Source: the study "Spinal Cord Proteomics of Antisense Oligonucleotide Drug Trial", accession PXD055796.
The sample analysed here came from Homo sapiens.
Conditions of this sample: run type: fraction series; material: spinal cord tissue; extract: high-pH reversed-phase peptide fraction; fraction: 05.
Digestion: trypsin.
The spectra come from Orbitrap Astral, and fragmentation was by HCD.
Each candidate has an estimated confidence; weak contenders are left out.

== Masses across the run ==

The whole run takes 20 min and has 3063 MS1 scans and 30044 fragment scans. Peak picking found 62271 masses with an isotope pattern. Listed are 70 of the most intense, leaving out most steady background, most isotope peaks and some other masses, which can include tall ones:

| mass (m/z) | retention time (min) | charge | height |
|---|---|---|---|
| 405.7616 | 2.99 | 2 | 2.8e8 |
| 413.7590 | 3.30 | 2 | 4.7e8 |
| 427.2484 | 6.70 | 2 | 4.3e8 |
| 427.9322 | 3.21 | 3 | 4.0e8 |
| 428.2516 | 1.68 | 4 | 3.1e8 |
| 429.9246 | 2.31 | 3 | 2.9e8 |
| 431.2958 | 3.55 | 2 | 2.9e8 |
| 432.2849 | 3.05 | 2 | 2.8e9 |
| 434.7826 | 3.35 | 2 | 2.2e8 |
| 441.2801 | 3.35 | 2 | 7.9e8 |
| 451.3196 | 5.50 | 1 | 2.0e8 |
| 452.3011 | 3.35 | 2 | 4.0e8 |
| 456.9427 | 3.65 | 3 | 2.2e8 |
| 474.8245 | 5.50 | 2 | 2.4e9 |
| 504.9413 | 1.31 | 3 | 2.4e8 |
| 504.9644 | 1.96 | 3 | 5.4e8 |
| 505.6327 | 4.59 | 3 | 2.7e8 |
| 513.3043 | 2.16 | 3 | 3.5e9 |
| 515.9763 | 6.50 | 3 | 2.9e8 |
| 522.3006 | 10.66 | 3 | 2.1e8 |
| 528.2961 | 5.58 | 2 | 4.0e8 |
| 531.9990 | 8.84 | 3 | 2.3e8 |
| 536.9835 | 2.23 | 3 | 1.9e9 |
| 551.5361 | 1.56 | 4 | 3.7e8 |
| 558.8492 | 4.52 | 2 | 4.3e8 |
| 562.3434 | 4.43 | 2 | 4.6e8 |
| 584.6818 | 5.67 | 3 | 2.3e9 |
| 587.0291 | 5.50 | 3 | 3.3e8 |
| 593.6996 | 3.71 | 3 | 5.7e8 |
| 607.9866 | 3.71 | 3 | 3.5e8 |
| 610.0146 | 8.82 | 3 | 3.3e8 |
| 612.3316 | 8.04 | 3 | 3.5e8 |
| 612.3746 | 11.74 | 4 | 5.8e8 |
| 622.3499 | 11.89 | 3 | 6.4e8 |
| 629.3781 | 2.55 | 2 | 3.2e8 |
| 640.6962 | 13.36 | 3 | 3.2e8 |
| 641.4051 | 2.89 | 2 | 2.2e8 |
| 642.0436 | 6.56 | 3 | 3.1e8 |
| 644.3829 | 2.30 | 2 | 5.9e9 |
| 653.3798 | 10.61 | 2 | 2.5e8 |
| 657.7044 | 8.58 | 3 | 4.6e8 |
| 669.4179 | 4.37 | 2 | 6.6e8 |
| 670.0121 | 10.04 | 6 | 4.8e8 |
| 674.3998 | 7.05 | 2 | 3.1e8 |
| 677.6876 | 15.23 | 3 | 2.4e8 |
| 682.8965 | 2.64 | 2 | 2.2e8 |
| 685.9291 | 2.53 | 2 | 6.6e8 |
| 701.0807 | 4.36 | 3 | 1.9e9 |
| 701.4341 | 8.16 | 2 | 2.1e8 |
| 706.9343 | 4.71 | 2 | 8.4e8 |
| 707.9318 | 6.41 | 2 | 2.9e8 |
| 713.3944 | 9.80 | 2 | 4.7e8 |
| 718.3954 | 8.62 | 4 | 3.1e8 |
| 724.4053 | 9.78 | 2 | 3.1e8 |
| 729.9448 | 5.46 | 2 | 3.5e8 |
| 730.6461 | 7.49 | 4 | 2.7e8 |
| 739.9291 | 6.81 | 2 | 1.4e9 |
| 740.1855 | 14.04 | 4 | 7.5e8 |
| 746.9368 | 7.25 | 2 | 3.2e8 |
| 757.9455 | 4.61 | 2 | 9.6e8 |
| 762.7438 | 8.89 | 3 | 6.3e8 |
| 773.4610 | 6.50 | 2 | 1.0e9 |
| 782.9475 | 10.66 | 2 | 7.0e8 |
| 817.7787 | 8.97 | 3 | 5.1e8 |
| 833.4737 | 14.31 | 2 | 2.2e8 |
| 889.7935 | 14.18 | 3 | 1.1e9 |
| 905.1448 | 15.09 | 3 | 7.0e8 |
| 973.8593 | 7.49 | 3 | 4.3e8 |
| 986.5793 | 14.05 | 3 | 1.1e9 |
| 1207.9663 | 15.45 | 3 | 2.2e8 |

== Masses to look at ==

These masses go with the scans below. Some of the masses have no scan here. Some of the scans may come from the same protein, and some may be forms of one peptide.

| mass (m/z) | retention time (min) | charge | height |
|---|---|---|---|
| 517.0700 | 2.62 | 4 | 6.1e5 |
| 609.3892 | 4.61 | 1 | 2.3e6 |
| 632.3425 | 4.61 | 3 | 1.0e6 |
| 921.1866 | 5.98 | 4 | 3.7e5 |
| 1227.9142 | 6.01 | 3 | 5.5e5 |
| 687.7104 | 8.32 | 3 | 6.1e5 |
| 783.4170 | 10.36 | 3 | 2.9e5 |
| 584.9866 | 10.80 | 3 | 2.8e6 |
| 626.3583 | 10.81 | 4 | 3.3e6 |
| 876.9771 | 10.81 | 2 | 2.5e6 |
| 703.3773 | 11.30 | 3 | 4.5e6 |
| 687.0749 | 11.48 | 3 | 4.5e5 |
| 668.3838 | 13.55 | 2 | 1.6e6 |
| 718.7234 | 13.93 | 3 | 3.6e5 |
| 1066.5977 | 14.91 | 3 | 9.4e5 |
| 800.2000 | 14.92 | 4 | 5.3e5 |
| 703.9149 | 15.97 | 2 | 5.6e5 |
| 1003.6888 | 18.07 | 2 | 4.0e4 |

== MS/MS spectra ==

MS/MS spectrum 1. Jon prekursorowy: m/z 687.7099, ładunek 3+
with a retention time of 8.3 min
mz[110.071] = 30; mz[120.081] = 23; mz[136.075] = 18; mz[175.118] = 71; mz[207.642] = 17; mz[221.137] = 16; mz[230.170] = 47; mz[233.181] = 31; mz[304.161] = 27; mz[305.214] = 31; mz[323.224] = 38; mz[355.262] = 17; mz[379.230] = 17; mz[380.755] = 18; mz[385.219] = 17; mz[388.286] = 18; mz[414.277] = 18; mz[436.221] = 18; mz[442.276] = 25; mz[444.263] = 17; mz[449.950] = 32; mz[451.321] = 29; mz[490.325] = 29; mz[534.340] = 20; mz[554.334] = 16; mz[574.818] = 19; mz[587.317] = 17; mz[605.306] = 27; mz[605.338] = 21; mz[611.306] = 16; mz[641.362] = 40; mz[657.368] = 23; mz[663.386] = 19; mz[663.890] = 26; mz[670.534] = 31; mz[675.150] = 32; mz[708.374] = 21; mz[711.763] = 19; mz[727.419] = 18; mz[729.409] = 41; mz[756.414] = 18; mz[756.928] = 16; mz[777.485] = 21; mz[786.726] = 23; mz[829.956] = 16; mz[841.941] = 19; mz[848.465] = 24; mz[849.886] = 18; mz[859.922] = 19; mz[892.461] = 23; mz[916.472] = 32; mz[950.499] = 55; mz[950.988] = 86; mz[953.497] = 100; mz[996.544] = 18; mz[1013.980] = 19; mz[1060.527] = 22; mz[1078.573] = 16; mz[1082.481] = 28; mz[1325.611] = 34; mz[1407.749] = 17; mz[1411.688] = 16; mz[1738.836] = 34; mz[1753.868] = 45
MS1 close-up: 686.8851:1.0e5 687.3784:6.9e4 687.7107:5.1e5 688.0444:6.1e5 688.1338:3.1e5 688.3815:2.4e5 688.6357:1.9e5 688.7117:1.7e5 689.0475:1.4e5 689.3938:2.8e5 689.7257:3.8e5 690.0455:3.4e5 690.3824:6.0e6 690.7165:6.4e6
Interpreted peaks: 175.118: y1, 304.161: y2, 305.214: intact tag, 385.219: y3-H2O, 490.325: b3²⁺, 605.306: y5, 663.386: b6²⁺, 663.890: b6²⁺ 13C, 829.956: b9²⁺, 1082.481: y9
Assignment: [TMTpro]-K[TMTpro]LESQMMAMVER
Estimated confidence: 90%

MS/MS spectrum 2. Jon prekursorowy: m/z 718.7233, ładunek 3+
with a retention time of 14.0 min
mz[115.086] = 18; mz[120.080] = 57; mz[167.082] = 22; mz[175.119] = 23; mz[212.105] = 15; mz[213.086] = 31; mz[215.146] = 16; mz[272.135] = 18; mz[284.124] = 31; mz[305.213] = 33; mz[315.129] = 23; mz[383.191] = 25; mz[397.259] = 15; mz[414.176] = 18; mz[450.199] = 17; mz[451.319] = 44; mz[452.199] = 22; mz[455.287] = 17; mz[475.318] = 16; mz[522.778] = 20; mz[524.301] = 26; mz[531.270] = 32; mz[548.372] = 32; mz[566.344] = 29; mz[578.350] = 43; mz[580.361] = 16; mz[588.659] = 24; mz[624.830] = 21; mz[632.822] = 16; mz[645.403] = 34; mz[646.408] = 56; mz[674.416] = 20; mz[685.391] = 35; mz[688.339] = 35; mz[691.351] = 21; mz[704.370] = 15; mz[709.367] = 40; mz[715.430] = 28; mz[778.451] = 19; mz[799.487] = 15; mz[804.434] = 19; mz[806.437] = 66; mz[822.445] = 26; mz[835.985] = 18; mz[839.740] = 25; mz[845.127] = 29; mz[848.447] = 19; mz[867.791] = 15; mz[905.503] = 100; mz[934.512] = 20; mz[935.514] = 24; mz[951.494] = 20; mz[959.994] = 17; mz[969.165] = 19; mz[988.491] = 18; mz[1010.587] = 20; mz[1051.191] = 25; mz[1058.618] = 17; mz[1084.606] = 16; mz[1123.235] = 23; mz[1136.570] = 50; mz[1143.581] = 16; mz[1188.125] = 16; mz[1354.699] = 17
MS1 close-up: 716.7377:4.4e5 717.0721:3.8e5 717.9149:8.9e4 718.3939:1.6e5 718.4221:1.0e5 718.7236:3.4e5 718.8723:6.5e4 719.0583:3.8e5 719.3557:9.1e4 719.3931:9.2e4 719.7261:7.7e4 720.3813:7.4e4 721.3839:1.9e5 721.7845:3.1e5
Interpreted peaks: 175.119: y1, 272.135: y2-NH3, 305.213: intact tag, 315.129: int. GQE, 531.270: y9-H2O²⁺, 646.408: b3, 691.351: y6-H2O, 709.367: y6, 804.434: y7-H2O, 806.437: b4, 822.445: y7, 905.503: b5, 951.494: y8, 1136.570: y10
Assignment: [TMTpro]-LLDC[Carbamidomethyl]VLGQEIGTVYNR
Estimated confidence: 99%

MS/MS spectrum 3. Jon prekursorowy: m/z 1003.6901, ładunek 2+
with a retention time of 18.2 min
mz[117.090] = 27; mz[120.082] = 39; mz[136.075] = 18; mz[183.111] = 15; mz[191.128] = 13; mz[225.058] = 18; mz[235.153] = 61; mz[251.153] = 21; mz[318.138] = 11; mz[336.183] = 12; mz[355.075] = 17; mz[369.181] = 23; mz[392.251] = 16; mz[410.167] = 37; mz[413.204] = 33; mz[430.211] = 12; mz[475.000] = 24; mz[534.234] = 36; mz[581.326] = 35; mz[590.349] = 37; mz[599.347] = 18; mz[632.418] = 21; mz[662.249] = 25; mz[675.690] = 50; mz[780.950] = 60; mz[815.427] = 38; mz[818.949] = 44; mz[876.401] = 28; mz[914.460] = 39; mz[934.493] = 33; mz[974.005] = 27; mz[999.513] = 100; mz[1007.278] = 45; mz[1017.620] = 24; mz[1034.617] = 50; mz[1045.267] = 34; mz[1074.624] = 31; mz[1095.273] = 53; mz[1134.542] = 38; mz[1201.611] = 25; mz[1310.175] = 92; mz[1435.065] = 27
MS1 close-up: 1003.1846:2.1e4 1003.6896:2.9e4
Interpreted peaks: none
Assignment: no confident match

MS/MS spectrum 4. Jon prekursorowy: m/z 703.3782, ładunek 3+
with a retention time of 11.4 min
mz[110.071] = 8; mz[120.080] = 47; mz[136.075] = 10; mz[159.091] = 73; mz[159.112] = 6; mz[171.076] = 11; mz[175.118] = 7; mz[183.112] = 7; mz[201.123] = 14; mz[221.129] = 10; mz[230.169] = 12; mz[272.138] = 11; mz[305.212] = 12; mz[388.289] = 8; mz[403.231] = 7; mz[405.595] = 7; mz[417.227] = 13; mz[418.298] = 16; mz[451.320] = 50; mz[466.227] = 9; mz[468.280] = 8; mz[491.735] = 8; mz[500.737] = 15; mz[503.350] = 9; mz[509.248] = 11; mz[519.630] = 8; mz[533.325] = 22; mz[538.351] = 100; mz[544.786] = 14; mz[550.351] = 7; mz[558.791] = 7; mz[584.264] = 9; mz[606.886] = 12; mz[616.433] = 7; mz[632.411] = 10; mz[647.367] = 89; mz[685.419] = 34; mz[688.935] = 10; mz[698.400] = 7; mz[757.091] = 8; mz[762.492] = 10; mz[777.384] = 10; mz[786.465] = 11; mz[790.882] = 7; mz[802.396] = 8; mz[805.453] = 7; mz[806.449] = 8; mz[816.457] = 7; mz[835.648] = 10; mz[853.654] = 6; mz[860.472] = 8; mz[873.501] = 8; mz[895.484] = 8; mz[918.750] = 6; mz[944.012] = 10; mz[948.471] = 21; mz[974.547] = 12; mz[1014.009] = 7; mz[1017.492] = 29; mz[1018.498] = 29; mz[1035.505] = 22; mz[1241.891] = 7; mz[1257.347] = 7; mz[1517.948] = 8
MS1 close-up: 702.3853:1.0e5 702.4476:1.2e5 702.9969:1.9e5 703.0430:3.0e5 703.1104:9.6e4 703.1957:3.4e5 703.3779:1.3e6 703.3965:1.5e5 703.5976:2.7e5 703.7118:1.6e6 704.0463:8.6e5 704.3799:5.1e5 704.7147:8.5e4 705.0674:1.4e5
Interpreted peaks: 120.080: immonium F, 159.091: immonium W, 183.112: int. VT-H2O, 201.123: int. VT, 305.212: intact tag, 418.298: b1, 451.320: y1, 533.325: b2, 538.351: y2, 647.367: b3, 685.419: y3, 786.465: y4, 873.501: y5, 948.471: b5, 974.547: y6, 1017.492: b6-H2O, 1018.498: b6-H2O 13C, 1035.505: b6
Assignment: [TMTpro]-LDNWDSVTSTFSK[TMTpro]
Estimated confidence: 99%

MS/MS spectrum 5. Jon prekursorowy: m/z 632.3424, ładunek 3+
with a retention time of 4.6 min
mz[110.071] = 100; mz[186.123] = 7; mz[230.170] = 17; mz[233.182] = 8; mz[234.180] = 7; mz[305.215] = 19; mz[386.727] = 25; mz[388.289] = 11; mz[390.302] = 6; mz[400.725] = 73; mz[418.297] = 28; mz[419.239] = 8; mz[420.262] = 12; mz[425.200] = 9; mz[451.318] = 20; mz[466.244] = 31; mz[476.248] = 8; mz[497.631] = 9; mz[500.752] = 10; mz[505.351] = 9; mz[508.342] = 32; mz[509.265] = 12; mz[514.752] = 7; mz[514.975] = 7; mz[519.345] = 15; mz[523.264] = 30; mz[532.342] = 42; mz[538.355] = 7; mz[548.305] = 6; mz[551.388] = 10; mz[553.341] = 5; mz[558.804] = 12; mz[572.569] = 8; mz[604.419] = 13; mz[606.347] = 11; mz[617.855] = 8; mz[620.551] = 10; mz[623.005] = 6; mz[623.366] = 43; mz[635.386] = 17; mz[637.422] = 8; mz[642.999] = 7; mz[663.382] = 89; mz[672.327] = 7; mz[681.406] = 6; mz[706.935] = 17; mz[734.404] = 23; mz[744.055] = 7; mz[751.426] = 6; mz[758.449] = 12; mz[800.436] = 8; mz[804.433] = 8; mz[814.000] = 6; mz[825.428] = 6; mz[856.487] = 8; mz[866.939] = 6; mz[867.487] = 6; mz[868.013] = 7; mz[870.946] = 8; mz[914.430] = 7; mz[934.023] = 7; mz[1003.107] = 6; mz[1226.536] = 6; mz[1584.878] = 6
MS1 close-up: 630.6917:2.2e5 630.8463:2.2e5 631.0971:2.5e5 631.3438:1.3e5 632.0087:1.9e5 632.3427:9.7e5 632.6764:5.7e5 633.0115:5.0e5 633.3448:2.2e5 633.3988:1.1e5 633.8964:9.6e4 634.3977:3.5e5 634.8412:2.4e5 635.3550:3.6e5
Interpreted peaks: 110.071: immonium H, 305.215: intact tag, 390.302: a1, 400.725: b4²⁺, 418.297: b1, 451.318: y1, 466.244: b5²⁺, 508.342: y2, 514.752: b6-NH3²⁺, 523.264: b6²⁺, 532.342: b2, 606.347: y3-NH3, 623.366: y3, 635.386: a3, 663.382: b3, 734.404: y4-NH3, 751.426: y4, 800.436: b4
Assignment: [TMTpro]-LNMHMNVQN[Deamidated]GK[TMTpro]
Estimated confidence: 99%

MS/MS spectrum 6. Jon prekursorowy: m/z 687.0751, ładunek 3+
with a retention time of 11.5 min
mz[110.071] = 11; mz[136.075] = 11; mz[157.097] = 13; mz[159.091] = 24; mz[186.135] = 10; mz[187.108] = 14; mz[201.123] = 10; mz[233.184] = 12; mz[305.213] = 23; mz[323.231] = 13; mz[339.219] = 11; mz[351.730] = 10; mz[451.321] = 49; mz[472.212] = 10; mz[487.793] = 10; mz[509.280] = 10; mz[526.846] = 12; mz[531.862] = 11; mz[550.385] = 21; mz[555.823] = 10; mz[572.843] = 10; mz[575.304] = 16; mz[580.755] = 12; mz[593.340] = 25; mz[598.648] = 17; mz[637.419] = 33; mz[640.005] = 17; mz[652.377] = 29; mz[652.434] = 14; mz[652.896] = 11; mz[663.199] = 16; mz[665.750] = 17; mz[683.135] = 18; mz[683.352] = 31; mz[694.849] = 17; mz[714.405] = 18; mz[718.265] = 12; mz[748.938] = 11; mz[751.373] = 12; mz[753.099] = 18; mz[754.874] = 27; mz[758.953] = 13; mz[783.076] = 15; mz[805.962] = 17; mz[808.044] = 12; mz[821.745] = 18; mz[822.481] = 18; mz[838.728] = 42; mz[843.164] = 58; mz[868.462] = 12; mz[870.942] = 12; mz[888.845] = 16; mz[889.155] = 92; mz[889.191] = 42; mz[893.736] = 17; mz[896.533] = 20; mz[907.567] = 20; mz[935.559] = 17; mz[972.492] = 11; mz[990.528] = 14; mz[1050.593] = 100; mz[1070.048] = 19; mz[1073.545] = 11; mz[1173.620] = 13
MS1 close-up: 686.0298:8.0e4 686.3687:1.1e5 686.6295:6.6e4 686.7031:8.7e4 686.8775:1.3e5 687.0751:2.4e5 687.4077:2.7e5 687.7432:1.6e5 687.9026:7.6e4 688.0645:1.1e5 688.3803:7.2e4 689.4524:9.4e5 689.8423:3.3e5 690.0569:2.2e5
Interpreted peaks: 157.097: a2, 305.213: intact tag, 451.321: y1, 550.385: y2, 637.419: y3, 652.377: b6, 822.481: b8, 896.533: y6, 907.567: a9, 935.559: b9, 1050.593: b10
Assignment: [Acetyl]-AARPITLGIDLGTTSVK[TMTpro]
Estimated confidence: 99%

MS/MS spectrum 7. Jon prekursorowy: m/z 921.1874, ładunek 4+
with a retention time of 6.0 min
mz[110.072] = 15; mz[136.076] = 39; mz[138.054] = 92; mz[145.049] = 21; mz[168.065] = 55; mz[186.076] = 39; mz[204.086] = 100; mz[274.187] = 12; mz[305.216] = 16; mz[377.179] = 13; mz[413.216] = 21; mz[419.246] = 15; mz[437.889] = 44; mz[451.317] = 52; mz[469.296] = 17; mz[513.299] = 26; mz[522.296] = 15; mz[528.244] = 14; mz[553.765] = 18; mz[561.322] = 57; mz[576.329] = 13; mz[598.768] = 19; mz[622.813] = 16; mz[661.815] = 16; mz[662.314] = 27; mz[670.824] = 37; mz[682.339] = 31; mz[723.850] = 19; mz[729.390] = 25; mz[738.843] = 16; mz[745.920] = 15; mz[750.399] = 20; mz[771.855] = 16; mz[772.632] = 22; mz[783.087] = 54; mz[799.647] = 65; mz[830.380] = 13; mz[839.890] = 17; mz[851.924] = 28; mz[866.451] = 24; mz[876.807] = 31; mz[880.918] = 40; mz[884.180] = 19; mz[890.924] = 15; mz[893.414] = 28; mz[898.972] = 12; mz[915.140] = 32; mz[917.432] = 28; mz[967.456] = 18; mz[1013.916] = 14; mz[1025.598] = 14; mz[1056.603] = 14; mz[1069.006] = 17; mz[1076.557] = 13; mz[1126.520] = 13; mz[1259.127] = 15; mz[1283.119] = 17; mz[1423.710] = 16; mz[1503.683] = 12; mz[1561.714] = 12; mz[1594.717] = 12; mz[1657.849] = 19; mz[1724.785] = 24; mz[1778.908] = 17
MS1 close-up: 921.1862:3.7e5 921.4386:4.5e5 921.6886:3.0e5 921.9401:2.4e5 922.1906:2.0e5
Interpreted peaks: 110.072: immonium H, 136.076: immonium Y, 138.054: oxonium HexNAc fragment, 168.065: oxonium HexNAc-2H2O, 186.076: oxonium HexNAc-H2O, 204.086: oxonium HexNAc, 305.216: intact tag, 377.179: int. YNV, 451.317: y1, 513.299: y6²⁺, 670.824: b8-H2O²⁺, 729.390: b3, 799.647: Y2+Fuc⁴⁺, 866.451: b4, 1025.598: y6, 1126.520: b6-NH3, 1423.710: Y1²⁺, 1503.683: b9-H2O
Assignment: [TMTpro]-NYFHYNQSYPPTYNVK[TMTpro], glycosylated (about 1038 Da of glycan, composition uncertain)
Estimated confidence: 90%

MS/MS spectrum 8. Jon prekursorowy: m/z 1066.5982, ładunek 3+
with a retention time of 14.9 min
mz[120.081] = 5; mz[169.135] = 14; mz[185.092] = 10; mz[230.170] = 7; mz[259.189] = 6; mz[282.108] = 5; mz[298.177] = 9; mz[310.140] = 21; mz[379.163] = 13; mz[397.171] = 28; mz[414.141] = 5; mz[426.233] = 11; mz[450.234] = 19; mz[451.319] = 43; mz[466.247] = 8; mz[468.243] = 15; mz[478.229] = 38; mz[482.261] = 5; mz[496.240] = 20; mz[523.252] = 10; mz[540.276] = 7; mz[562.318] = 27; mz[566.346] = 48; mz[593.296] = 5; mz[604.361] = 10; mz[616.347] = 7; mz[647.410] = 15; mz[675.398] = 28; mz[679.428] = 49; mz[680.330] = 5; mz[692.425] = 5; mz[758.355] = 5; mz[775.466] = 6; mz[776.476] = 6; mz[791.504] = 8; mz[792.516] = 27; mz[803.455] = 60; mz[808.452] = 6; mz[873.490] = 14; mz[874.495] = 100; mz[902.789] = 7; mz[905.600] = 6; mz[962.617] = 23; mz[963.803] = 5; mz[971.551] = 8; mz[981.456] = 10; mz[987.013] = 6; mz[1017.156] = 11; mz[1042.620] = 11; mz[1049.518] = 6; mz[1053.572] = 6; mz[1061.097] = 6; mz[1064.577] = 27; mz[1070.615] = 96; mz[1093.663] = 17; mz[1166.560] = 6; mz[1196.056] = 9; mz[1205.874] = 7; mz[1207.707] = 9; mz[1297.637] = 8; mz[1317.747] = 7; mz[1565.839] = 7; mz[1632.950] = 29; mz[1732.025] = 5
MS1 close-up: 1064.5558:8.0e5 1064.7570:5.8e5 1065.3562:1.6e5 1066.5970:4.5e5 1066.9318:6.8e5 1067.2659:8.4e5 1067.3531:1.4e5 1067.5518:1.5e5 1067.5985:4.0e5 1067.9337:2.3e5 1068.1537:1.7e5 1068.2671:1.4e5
Interpreted peaks: 185.092: int. PS, 298.177: int. PSL, 310.140: int. PPD, 397.171: int. PPDS, 426.233: int. PSLQ, 451.319: y1, 496.240: int. PPDSV, 540.276: int. PSLQN, 562.318: b2, 566.346: y2, 593.296: int. PVPPDS, 604.361: y8²⁺, 647.410: a3, 675.398: b3, 679.428: y3, 775.466: a4, 792.516: y4, 803.455: b4, 808.452: y12-NH3²⁺, 874.495: b5, 905.600: y5, 962.617: y6, 971.551: b6, 1042.620: a7, 1053.572: b7-NH3, 1064.577: y17²⁺, 1070.615: b7, 1093.663: y7, 1207.707: y8, 1317.747: y9-H2O, 1565.839: b12, 1632.950: y12, 1732.025: y13
Assignment: [TMTpro]-EQLQAPVPPDSVPSLQNMGLLLDK[TMTpro]
Estimated confidence: 99%

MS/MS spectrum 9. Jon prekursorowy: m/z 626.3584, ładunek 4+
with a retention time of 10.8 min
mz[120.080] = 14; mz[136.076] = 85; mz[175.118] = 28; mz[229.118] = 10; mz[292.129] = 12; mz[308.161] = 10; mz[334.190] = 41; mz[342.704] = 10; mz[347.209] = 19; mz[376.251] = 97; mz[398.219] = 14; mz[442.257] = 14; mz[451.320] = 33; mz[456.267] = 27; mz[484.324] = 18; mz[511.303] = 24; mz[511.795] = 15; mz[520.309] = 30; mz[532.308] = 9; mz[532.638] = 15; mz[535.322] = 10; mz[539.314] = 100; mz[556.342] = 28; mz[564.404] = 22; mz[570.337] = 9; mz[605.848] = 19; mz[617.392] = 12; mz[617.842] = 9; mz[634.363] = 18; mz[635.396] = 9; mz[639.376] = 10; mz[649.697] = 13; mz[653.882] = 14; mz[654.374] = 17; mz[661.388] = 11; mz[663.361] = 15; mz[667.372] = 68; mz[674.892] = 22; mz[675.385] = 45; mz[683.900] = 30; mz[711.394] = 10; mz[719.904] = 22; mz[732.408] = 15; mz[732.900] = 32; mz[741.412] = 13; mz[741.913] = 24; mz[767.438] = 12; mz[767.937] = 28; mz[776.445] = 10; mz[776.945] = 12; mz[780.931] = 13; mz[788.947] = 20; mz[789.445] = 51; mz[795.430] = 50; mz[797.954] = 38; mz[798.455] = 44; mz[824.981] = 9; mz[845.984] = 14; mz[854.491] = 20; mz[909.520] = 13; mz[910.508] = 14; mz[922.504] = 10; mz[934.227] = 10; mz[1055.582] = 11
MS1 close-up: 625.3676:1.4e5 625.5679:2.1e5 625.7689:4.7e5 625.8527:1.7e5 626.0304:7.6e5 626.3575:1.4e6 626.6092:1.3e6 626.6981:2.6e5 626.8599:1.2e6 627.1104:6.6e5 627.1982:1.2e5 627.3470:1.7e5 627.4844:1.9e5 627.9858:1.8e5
Interpreted peaks: 136.076: immonium Y, 175.118: y1, 229.118: int. LD, 292.129: int. YQ, 347.209: y8³⁺, 376.251: b1, 456.267: y11³⁺, 484.324: y4, 511.303: y8-H2O²⁺, 511.795: y8-NH3²⁺, 520.309: y8²⁺, 532.308: y13³⁺, 532.638: y13³⁺ 13C, 539.314: b2, 634.363: y10²⁺, 639.376: a3, 667.372: b3, 674.892: y11-H2O²⁺, 675.385: y11-NH3²⁺, 683.900: y11²⁺, 732.408: y12-H2O²⁺, 732.900: y12-NH3²⁺, 741.412: y12²⁺, 767.438: a4, 788.947: y13-H2O²⁺, 789.445: y13-NH3²⁺, 795.430: b4, 797.954: y13²⁺, 798.455: y13²⁺ 13C, 845.984: y14-NH3²⁺, 854.491: y14²⁺, 909.520: y15-H2O²⁺, 1055.582: y17-NH3²⁺
Assignment: [TMTpro]-AYQQILDVLDENRRPVLR
Estimated confidence: 99%

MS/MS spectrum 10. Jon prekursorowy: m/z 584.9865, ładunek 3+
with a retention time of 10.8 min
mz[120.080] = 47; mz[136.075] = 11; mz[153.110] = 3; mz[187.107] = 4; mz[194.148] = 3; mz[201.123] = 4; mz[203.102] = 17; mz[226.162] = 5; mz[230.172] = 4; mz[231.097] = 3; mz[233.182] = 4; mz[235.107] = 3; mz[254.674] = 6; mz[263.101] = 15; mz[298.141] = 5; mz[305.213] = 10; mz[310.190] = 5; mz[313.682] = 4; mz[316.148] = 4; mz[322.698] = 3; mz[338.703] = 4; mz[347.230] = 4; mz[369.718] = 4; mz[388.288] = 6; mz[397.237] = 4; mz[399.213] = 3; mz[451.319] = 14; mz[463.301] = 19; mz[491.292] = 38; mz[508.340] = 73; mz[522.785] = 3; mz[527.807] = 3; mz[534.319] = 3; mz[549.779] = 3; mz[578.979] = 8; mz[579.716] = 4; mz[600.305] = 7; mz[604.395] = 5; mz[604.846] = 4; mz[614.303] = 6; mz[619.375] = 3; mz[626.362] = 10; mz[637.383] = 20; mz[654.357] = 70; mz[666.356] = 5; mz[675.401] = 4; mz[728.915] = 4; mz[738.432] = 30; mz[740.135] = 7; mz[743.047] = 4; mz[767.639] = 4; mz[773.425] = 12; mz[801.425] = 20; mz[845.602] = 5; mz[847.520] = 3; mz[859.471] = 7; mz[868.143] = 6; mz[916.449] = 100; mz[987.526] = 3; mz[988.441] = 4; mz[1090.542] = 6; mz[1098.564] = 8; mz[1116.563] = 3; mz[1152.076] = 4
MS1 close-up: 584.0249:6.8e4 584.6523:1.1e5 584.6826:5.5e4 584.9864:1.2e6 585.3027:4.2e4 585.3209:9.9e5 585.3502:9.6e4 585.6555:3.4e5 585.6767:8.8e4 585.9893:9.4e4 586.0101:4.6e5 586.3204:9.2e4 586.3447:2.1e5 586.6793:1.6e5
Interpreted peaks: 120.080: immonium F, 136.075: immonium Y, 201.123: int. VT, 203.102: int. TE-CO, 226.162: y1²⁺, 231.097: int. TE, 235.107: int. FD-CO, 254.674: y2²⁺, 263.101: int. FD, 298.141: int. DVT-H2O, 305.213: intact tag, 310.190: y3-H2O²⁺, 316.148: int. DVT, 369.718: y4²⁺, 451.319: y1, 463.301: a1, 491.292: b1, 508.340: y2, 578.979: prec-H2O³⁺, 619.375: y3-H2O, 626.362: a2, 637.383: y3, 654.357: b2, 738.432: y4, 773.425: a3, 801.425: b3, 916.449: b4, 1098.564: b6-H2O, 1116.563: b6
Assignment: [TMTpro]-WYFDVTEGK[TMTpro]
Estimated confidence: 99%

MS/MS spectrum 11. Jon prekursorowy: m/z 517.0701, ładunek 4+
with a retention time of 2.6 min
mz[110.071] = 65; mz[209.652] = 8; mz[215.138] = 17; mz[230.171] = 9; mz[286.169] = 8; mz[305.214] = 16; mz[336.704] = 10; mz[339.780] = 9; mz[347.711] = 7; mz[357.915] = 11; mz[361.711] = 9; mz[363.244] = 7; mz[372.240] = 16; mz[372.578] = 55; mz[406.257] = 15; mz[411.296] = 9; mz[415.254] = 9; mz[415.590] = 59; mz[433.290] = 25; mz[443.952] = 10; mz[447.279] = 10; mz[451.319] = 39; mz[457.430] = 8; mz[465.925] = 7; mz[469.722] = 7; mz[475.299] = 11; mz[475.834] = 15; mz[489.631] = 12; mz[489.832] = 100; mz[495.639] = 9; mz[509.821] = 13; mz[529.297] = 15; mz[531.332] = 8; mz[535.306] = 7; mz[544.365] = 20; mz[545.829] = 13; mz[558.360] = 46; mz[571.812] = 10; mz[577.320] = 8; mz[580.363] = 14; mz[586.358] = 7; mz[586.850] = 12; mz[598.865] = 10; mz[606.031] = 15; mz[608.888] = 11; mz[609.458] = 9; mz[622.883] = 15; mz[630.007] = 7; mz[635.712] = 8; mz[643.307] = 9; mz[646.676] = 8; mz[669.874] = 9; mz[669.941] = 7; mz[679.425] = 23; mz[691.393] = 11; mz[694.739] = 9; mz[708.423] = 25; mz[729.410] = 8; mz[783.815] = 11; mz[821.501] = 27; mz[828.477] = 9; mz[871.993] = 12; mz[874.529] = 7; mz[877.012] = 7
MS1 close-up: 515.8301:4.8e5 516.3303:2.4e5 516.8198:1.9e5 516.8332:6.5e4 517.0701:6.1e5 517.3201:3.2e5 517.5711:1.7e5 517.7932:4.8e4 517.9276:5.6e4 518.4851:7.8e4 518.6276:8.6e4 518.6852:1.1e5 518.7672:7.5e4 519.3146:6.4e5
Interpreted peaks: 110.071: immonium H, 305.214: intact tag, 372.578: b4³⁺, 415.590: b5³⁺, 433.290: b2²⁺, 451.319: y1, 489.832: b3²⁺, 535.306: y6-H2O²⁺, 558.360: b4²⁺, 580.363: y2, 622.883: b5²⁺, 679.425: b6²⁺, 691.393: y3-NH3, 708.423: y3, 821.501: y4
Assignment: [TMTpro]-QK[TMTpro]LHELQEK[TMTpro]
Estimated confidence: 99%

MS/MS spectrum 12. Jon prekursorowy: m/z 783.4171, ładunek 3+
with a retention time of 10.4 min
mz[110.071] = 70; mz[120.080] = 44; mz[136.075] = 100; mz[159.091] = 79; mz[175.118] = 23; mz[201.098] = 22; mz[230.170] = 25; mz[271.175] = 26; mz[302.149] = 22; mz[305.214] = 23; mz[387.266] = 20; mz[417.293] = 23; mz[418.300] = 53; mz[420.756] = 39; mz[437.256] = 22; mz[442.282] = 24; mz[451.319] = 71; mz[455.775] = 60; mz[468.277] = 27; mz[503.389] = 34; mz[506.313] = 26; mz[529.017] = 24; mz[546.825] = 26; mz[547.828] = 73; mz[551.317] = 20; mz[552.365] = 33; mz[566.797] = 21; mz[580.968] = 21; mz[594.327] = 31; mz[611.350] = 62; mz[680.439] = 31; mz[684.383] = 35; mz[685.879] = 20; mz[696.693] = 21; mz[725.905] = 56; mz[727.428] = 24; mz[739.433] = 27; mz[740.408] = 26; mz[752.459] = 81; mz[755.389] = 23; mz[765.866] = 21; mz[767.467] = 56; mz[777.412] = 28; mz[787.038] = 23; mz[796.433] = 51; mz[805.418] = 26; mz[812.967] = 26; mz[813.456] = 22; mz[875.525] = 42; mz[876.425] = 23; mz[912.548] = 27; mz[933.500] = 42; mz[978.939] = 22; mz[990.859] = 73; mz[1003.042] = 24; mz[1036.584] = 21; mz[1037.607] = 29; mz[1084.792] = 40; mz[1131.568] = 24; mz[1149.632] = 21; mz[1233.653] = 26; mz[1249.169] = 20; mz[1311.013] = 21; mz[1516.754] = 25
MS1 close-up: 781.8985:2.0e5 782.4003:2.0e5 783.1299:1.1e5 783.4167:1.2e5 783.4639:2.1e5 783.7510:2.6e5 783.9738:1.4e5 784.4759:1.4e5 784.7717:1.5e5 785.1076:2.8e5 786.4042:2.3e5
Interpreted peaks: 110.071: immonium H, 136.075: immonium Y, 159.091: immonium W, 175.118: y1, 305.214: intact tag, 468.277: b1, 594.327: y5-NH3, 611.350: y5, 680.439: b3, 767.467: b4, 777.412: prec-H2O³⁺, 796.433: y7, 805.418: b11²⁺, 933.500: y8
Assignment: [TMTpro]-YLVSWYGLEHGQPPIER
Estimated confidence: 99%

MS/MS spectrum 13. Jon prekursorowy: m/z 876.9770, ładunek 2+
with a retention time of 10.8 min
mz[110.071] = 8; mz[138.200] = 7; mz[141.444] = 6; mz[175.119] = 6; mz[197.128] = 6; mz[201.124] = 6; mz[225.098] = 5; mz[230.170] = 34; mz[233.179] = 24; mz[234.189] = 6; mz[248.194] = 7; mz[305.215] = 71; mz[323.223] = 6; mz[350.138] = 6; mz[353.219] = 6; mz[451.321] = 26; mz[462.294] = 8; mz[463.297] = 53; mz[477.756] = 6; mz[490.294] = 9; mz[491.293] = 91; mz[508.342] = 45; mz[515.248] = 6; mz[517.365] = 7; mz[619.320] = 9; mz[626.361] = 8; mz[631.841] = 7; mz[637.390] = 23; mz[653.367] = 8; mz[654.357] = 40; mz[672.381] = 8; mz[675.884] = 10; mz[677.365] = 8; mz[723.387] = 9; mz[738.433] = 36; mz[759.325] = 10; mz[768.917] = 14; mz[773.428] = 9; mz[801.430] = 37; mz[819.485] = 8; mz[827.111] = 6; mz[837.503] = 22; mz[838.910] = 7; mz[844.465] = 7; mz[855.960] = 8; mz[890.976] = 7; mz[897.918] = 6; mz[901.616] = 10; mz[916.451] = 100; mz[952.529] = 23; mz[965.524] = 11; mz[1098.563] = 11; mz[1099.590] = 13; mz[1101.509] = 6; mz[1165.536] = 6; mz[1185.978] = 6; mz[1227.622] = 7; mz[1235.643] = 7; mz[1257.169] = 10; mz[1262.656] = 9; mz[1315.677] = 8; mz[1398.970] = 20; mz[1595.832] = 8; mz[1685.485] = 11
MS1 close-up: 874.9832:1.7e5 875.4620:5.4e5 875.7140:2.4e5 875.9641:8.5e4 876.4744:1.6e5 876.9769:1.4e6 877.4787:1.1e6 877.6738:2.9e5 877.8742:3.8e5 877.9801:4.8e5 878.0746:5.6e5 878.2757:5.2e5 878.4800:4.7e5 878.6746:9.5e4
The same neutral mass as scan 10, in a different charge state and at about the same time. The peaks in common include scan 10's b1, b2, b3, b4, y1, y2, y3 and y4.
Interpreted peaks: 201.124: int. VT, 305.215: intact tag, 451.321: y1, 463.297: a1, 491.293: b1, 508.342: y2, 626.361: a2, 631.841: y8²⁺, 637.390: y3, 654.357: b2, 738.433: y4, 773.428: a3, 801.430: b3, 819.485: y5-H2O, 837.503: y5, 916.451: b4, 952.529: y6, 1098.563: b6-H2O, 1099.590: y7, 1227.622: b7-H2O, 1262.656: y8
Assignment: [TMTpro]-WYFDVTEGK[TMTpro]
Estimated confidence: 99%

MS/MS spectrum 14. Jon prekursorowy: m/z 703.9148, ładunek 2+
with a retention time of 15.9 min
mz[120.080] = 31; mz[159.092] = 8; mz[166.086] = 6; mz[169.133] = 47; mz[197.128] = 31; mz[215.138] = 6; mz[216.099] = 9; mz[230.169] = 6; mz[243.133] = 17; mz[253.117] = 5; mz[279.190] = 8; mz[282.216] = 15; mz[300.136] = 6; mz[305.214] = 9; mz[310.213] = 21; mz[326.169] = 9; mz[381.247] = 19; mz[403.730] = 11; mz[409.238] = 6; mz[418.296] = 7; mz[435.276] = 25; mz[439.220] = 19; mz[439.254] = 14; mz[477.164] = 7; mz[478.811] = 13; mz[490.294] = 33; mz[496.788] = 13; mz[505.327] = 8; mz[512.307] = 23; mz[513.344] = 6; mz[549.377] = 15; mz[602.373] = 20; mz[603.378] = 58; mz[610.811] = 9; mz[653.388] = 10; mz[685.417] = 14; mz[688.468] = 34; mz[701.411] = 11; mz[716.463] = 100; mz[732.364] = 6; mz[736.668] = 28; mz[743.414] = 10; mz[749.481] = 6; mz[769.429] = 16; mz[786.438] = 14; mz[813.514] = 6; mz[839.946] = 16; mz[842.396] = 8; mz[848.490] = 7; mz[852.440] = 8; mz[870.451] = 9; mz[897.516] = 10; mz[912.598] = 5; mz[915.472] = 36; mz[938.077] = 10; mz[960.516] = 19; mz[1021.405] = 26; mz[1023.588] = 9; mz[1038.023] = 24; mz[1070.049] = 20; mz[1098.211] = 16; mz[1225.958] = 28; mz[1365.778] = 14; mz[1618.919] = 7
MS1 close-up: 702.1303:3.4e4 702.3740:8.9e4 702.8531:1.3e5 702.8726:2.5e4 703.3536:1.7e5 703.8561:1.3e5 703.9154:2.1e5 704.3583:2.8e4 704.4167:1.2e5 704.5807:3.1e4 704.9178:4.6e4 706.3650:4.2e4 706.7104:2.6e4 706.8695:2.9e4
Interpreted peaks: 120.080: immonium F, 166.086: y1, 253.117: y2, 305.214: intact tag, 310.213: int. LPV, 381.247: int. GLLP, 439.254: int. PVLE, 490.294: b2, 603.378: b3, 688.468: a4, 716.463: b4, 786.438: y7-H2O, 813.514: b5
Assignment: [TMTpro]-QGLLPVLESF
Estimated confidence: 99%

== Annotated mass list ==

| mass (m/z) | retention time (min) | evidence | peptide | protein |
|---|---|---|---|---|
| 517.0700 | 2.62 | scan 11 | [TMTpro]-QK[TMTpro]LHELQEK[TMTpro] | APOA1 |
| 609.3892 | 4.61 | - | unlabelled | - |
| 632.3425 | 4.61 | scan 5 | [TMTpro]-LNMHMNVQN[Deamidated]GK[TMTpro] | APP |
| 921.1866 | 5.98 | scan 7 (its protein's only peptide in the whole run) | [TMTpro]-NYFHYNQSYPPTYNVK[TMTpro], glycosylated (about 1038 Da of glycan, composition uncertain) | LIPA (rests on one peptide) |
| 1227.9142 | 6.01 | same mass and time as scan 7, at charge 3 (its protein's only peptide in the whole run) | [TMTpro]-NYFHYNQSYPPTYNVK[TMTpro], glycosylated (about 1038 Da of glycan, composition uncertain) | LIPA (rests on one peptide) |
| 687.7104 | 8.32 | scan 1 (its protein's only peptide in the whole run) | [TMTpro]-K[TMTpro]LESQMMAMVER | MCC (rests on one peptide) |
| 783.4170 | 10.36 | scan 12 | [TMTpro]-YLVSWYGLEHGQPPIER | USP11 |
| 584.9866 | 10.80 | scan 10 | [TMTpro]-WYFDVTEGK[TMTpro] | APP |
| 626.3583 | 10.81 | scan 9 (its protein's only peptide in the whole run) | [TMTpro]-AYQQILDVLDENRRPVLR | MFF (rests on one peptide) |
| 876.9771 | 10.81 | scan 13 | [TMTpro]-WYFDVTEGK[TMTpro] | APP |
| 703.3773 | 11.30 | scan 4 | [TMTpro]-LDNWDSVTSTFSK[TMTpro] | APOA1 |
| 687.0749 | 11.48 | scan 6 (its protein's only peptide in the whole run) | [Acetyl]-AARPITLGIDLGTTSVK[TMTpro] | SHPK (rests on one peptide) |
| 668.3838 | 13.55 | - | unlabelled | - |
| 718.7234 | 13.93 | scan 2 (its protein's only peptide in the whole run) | [TMTpro]-LLDC[Carbamidomethyl]VLGQEIGTVYNR | CNNM2 (rests on one peptide) |
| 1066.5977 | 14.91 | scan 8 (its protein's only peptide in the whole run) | [TMTpro]-EQLQAPVPPDSVPSLQNMGLLLDK[TMTpro] | PBXIP1 (rests on one peptide) |
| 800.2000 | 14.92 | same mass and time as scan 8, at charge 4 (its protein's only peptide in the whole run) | [TMTpro]-EQLQAPVPPDSVPSLQNMGLLLDK[TMTpro] | PBXIP1 (rests on one peptide) |
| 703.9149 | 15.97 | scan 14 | [TMTpro]-QGLLPVLESF | APOA1 |
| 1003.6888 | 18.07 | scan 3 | unlabelled | - |

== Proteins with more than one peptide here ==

- Scans 4, 11 and 14: 3 peptides of Apolipoprotein A-I (APOA1, P02647). These scans cover residues 71-83, 156-164 and 240-249 of its 267 residues.
- Scans 5, 10 and 13: 2 peptides of Amyloid-beta precursor protein (APP, P05067). These scans cover residues 41-51 and 307-315 of its 770 residues.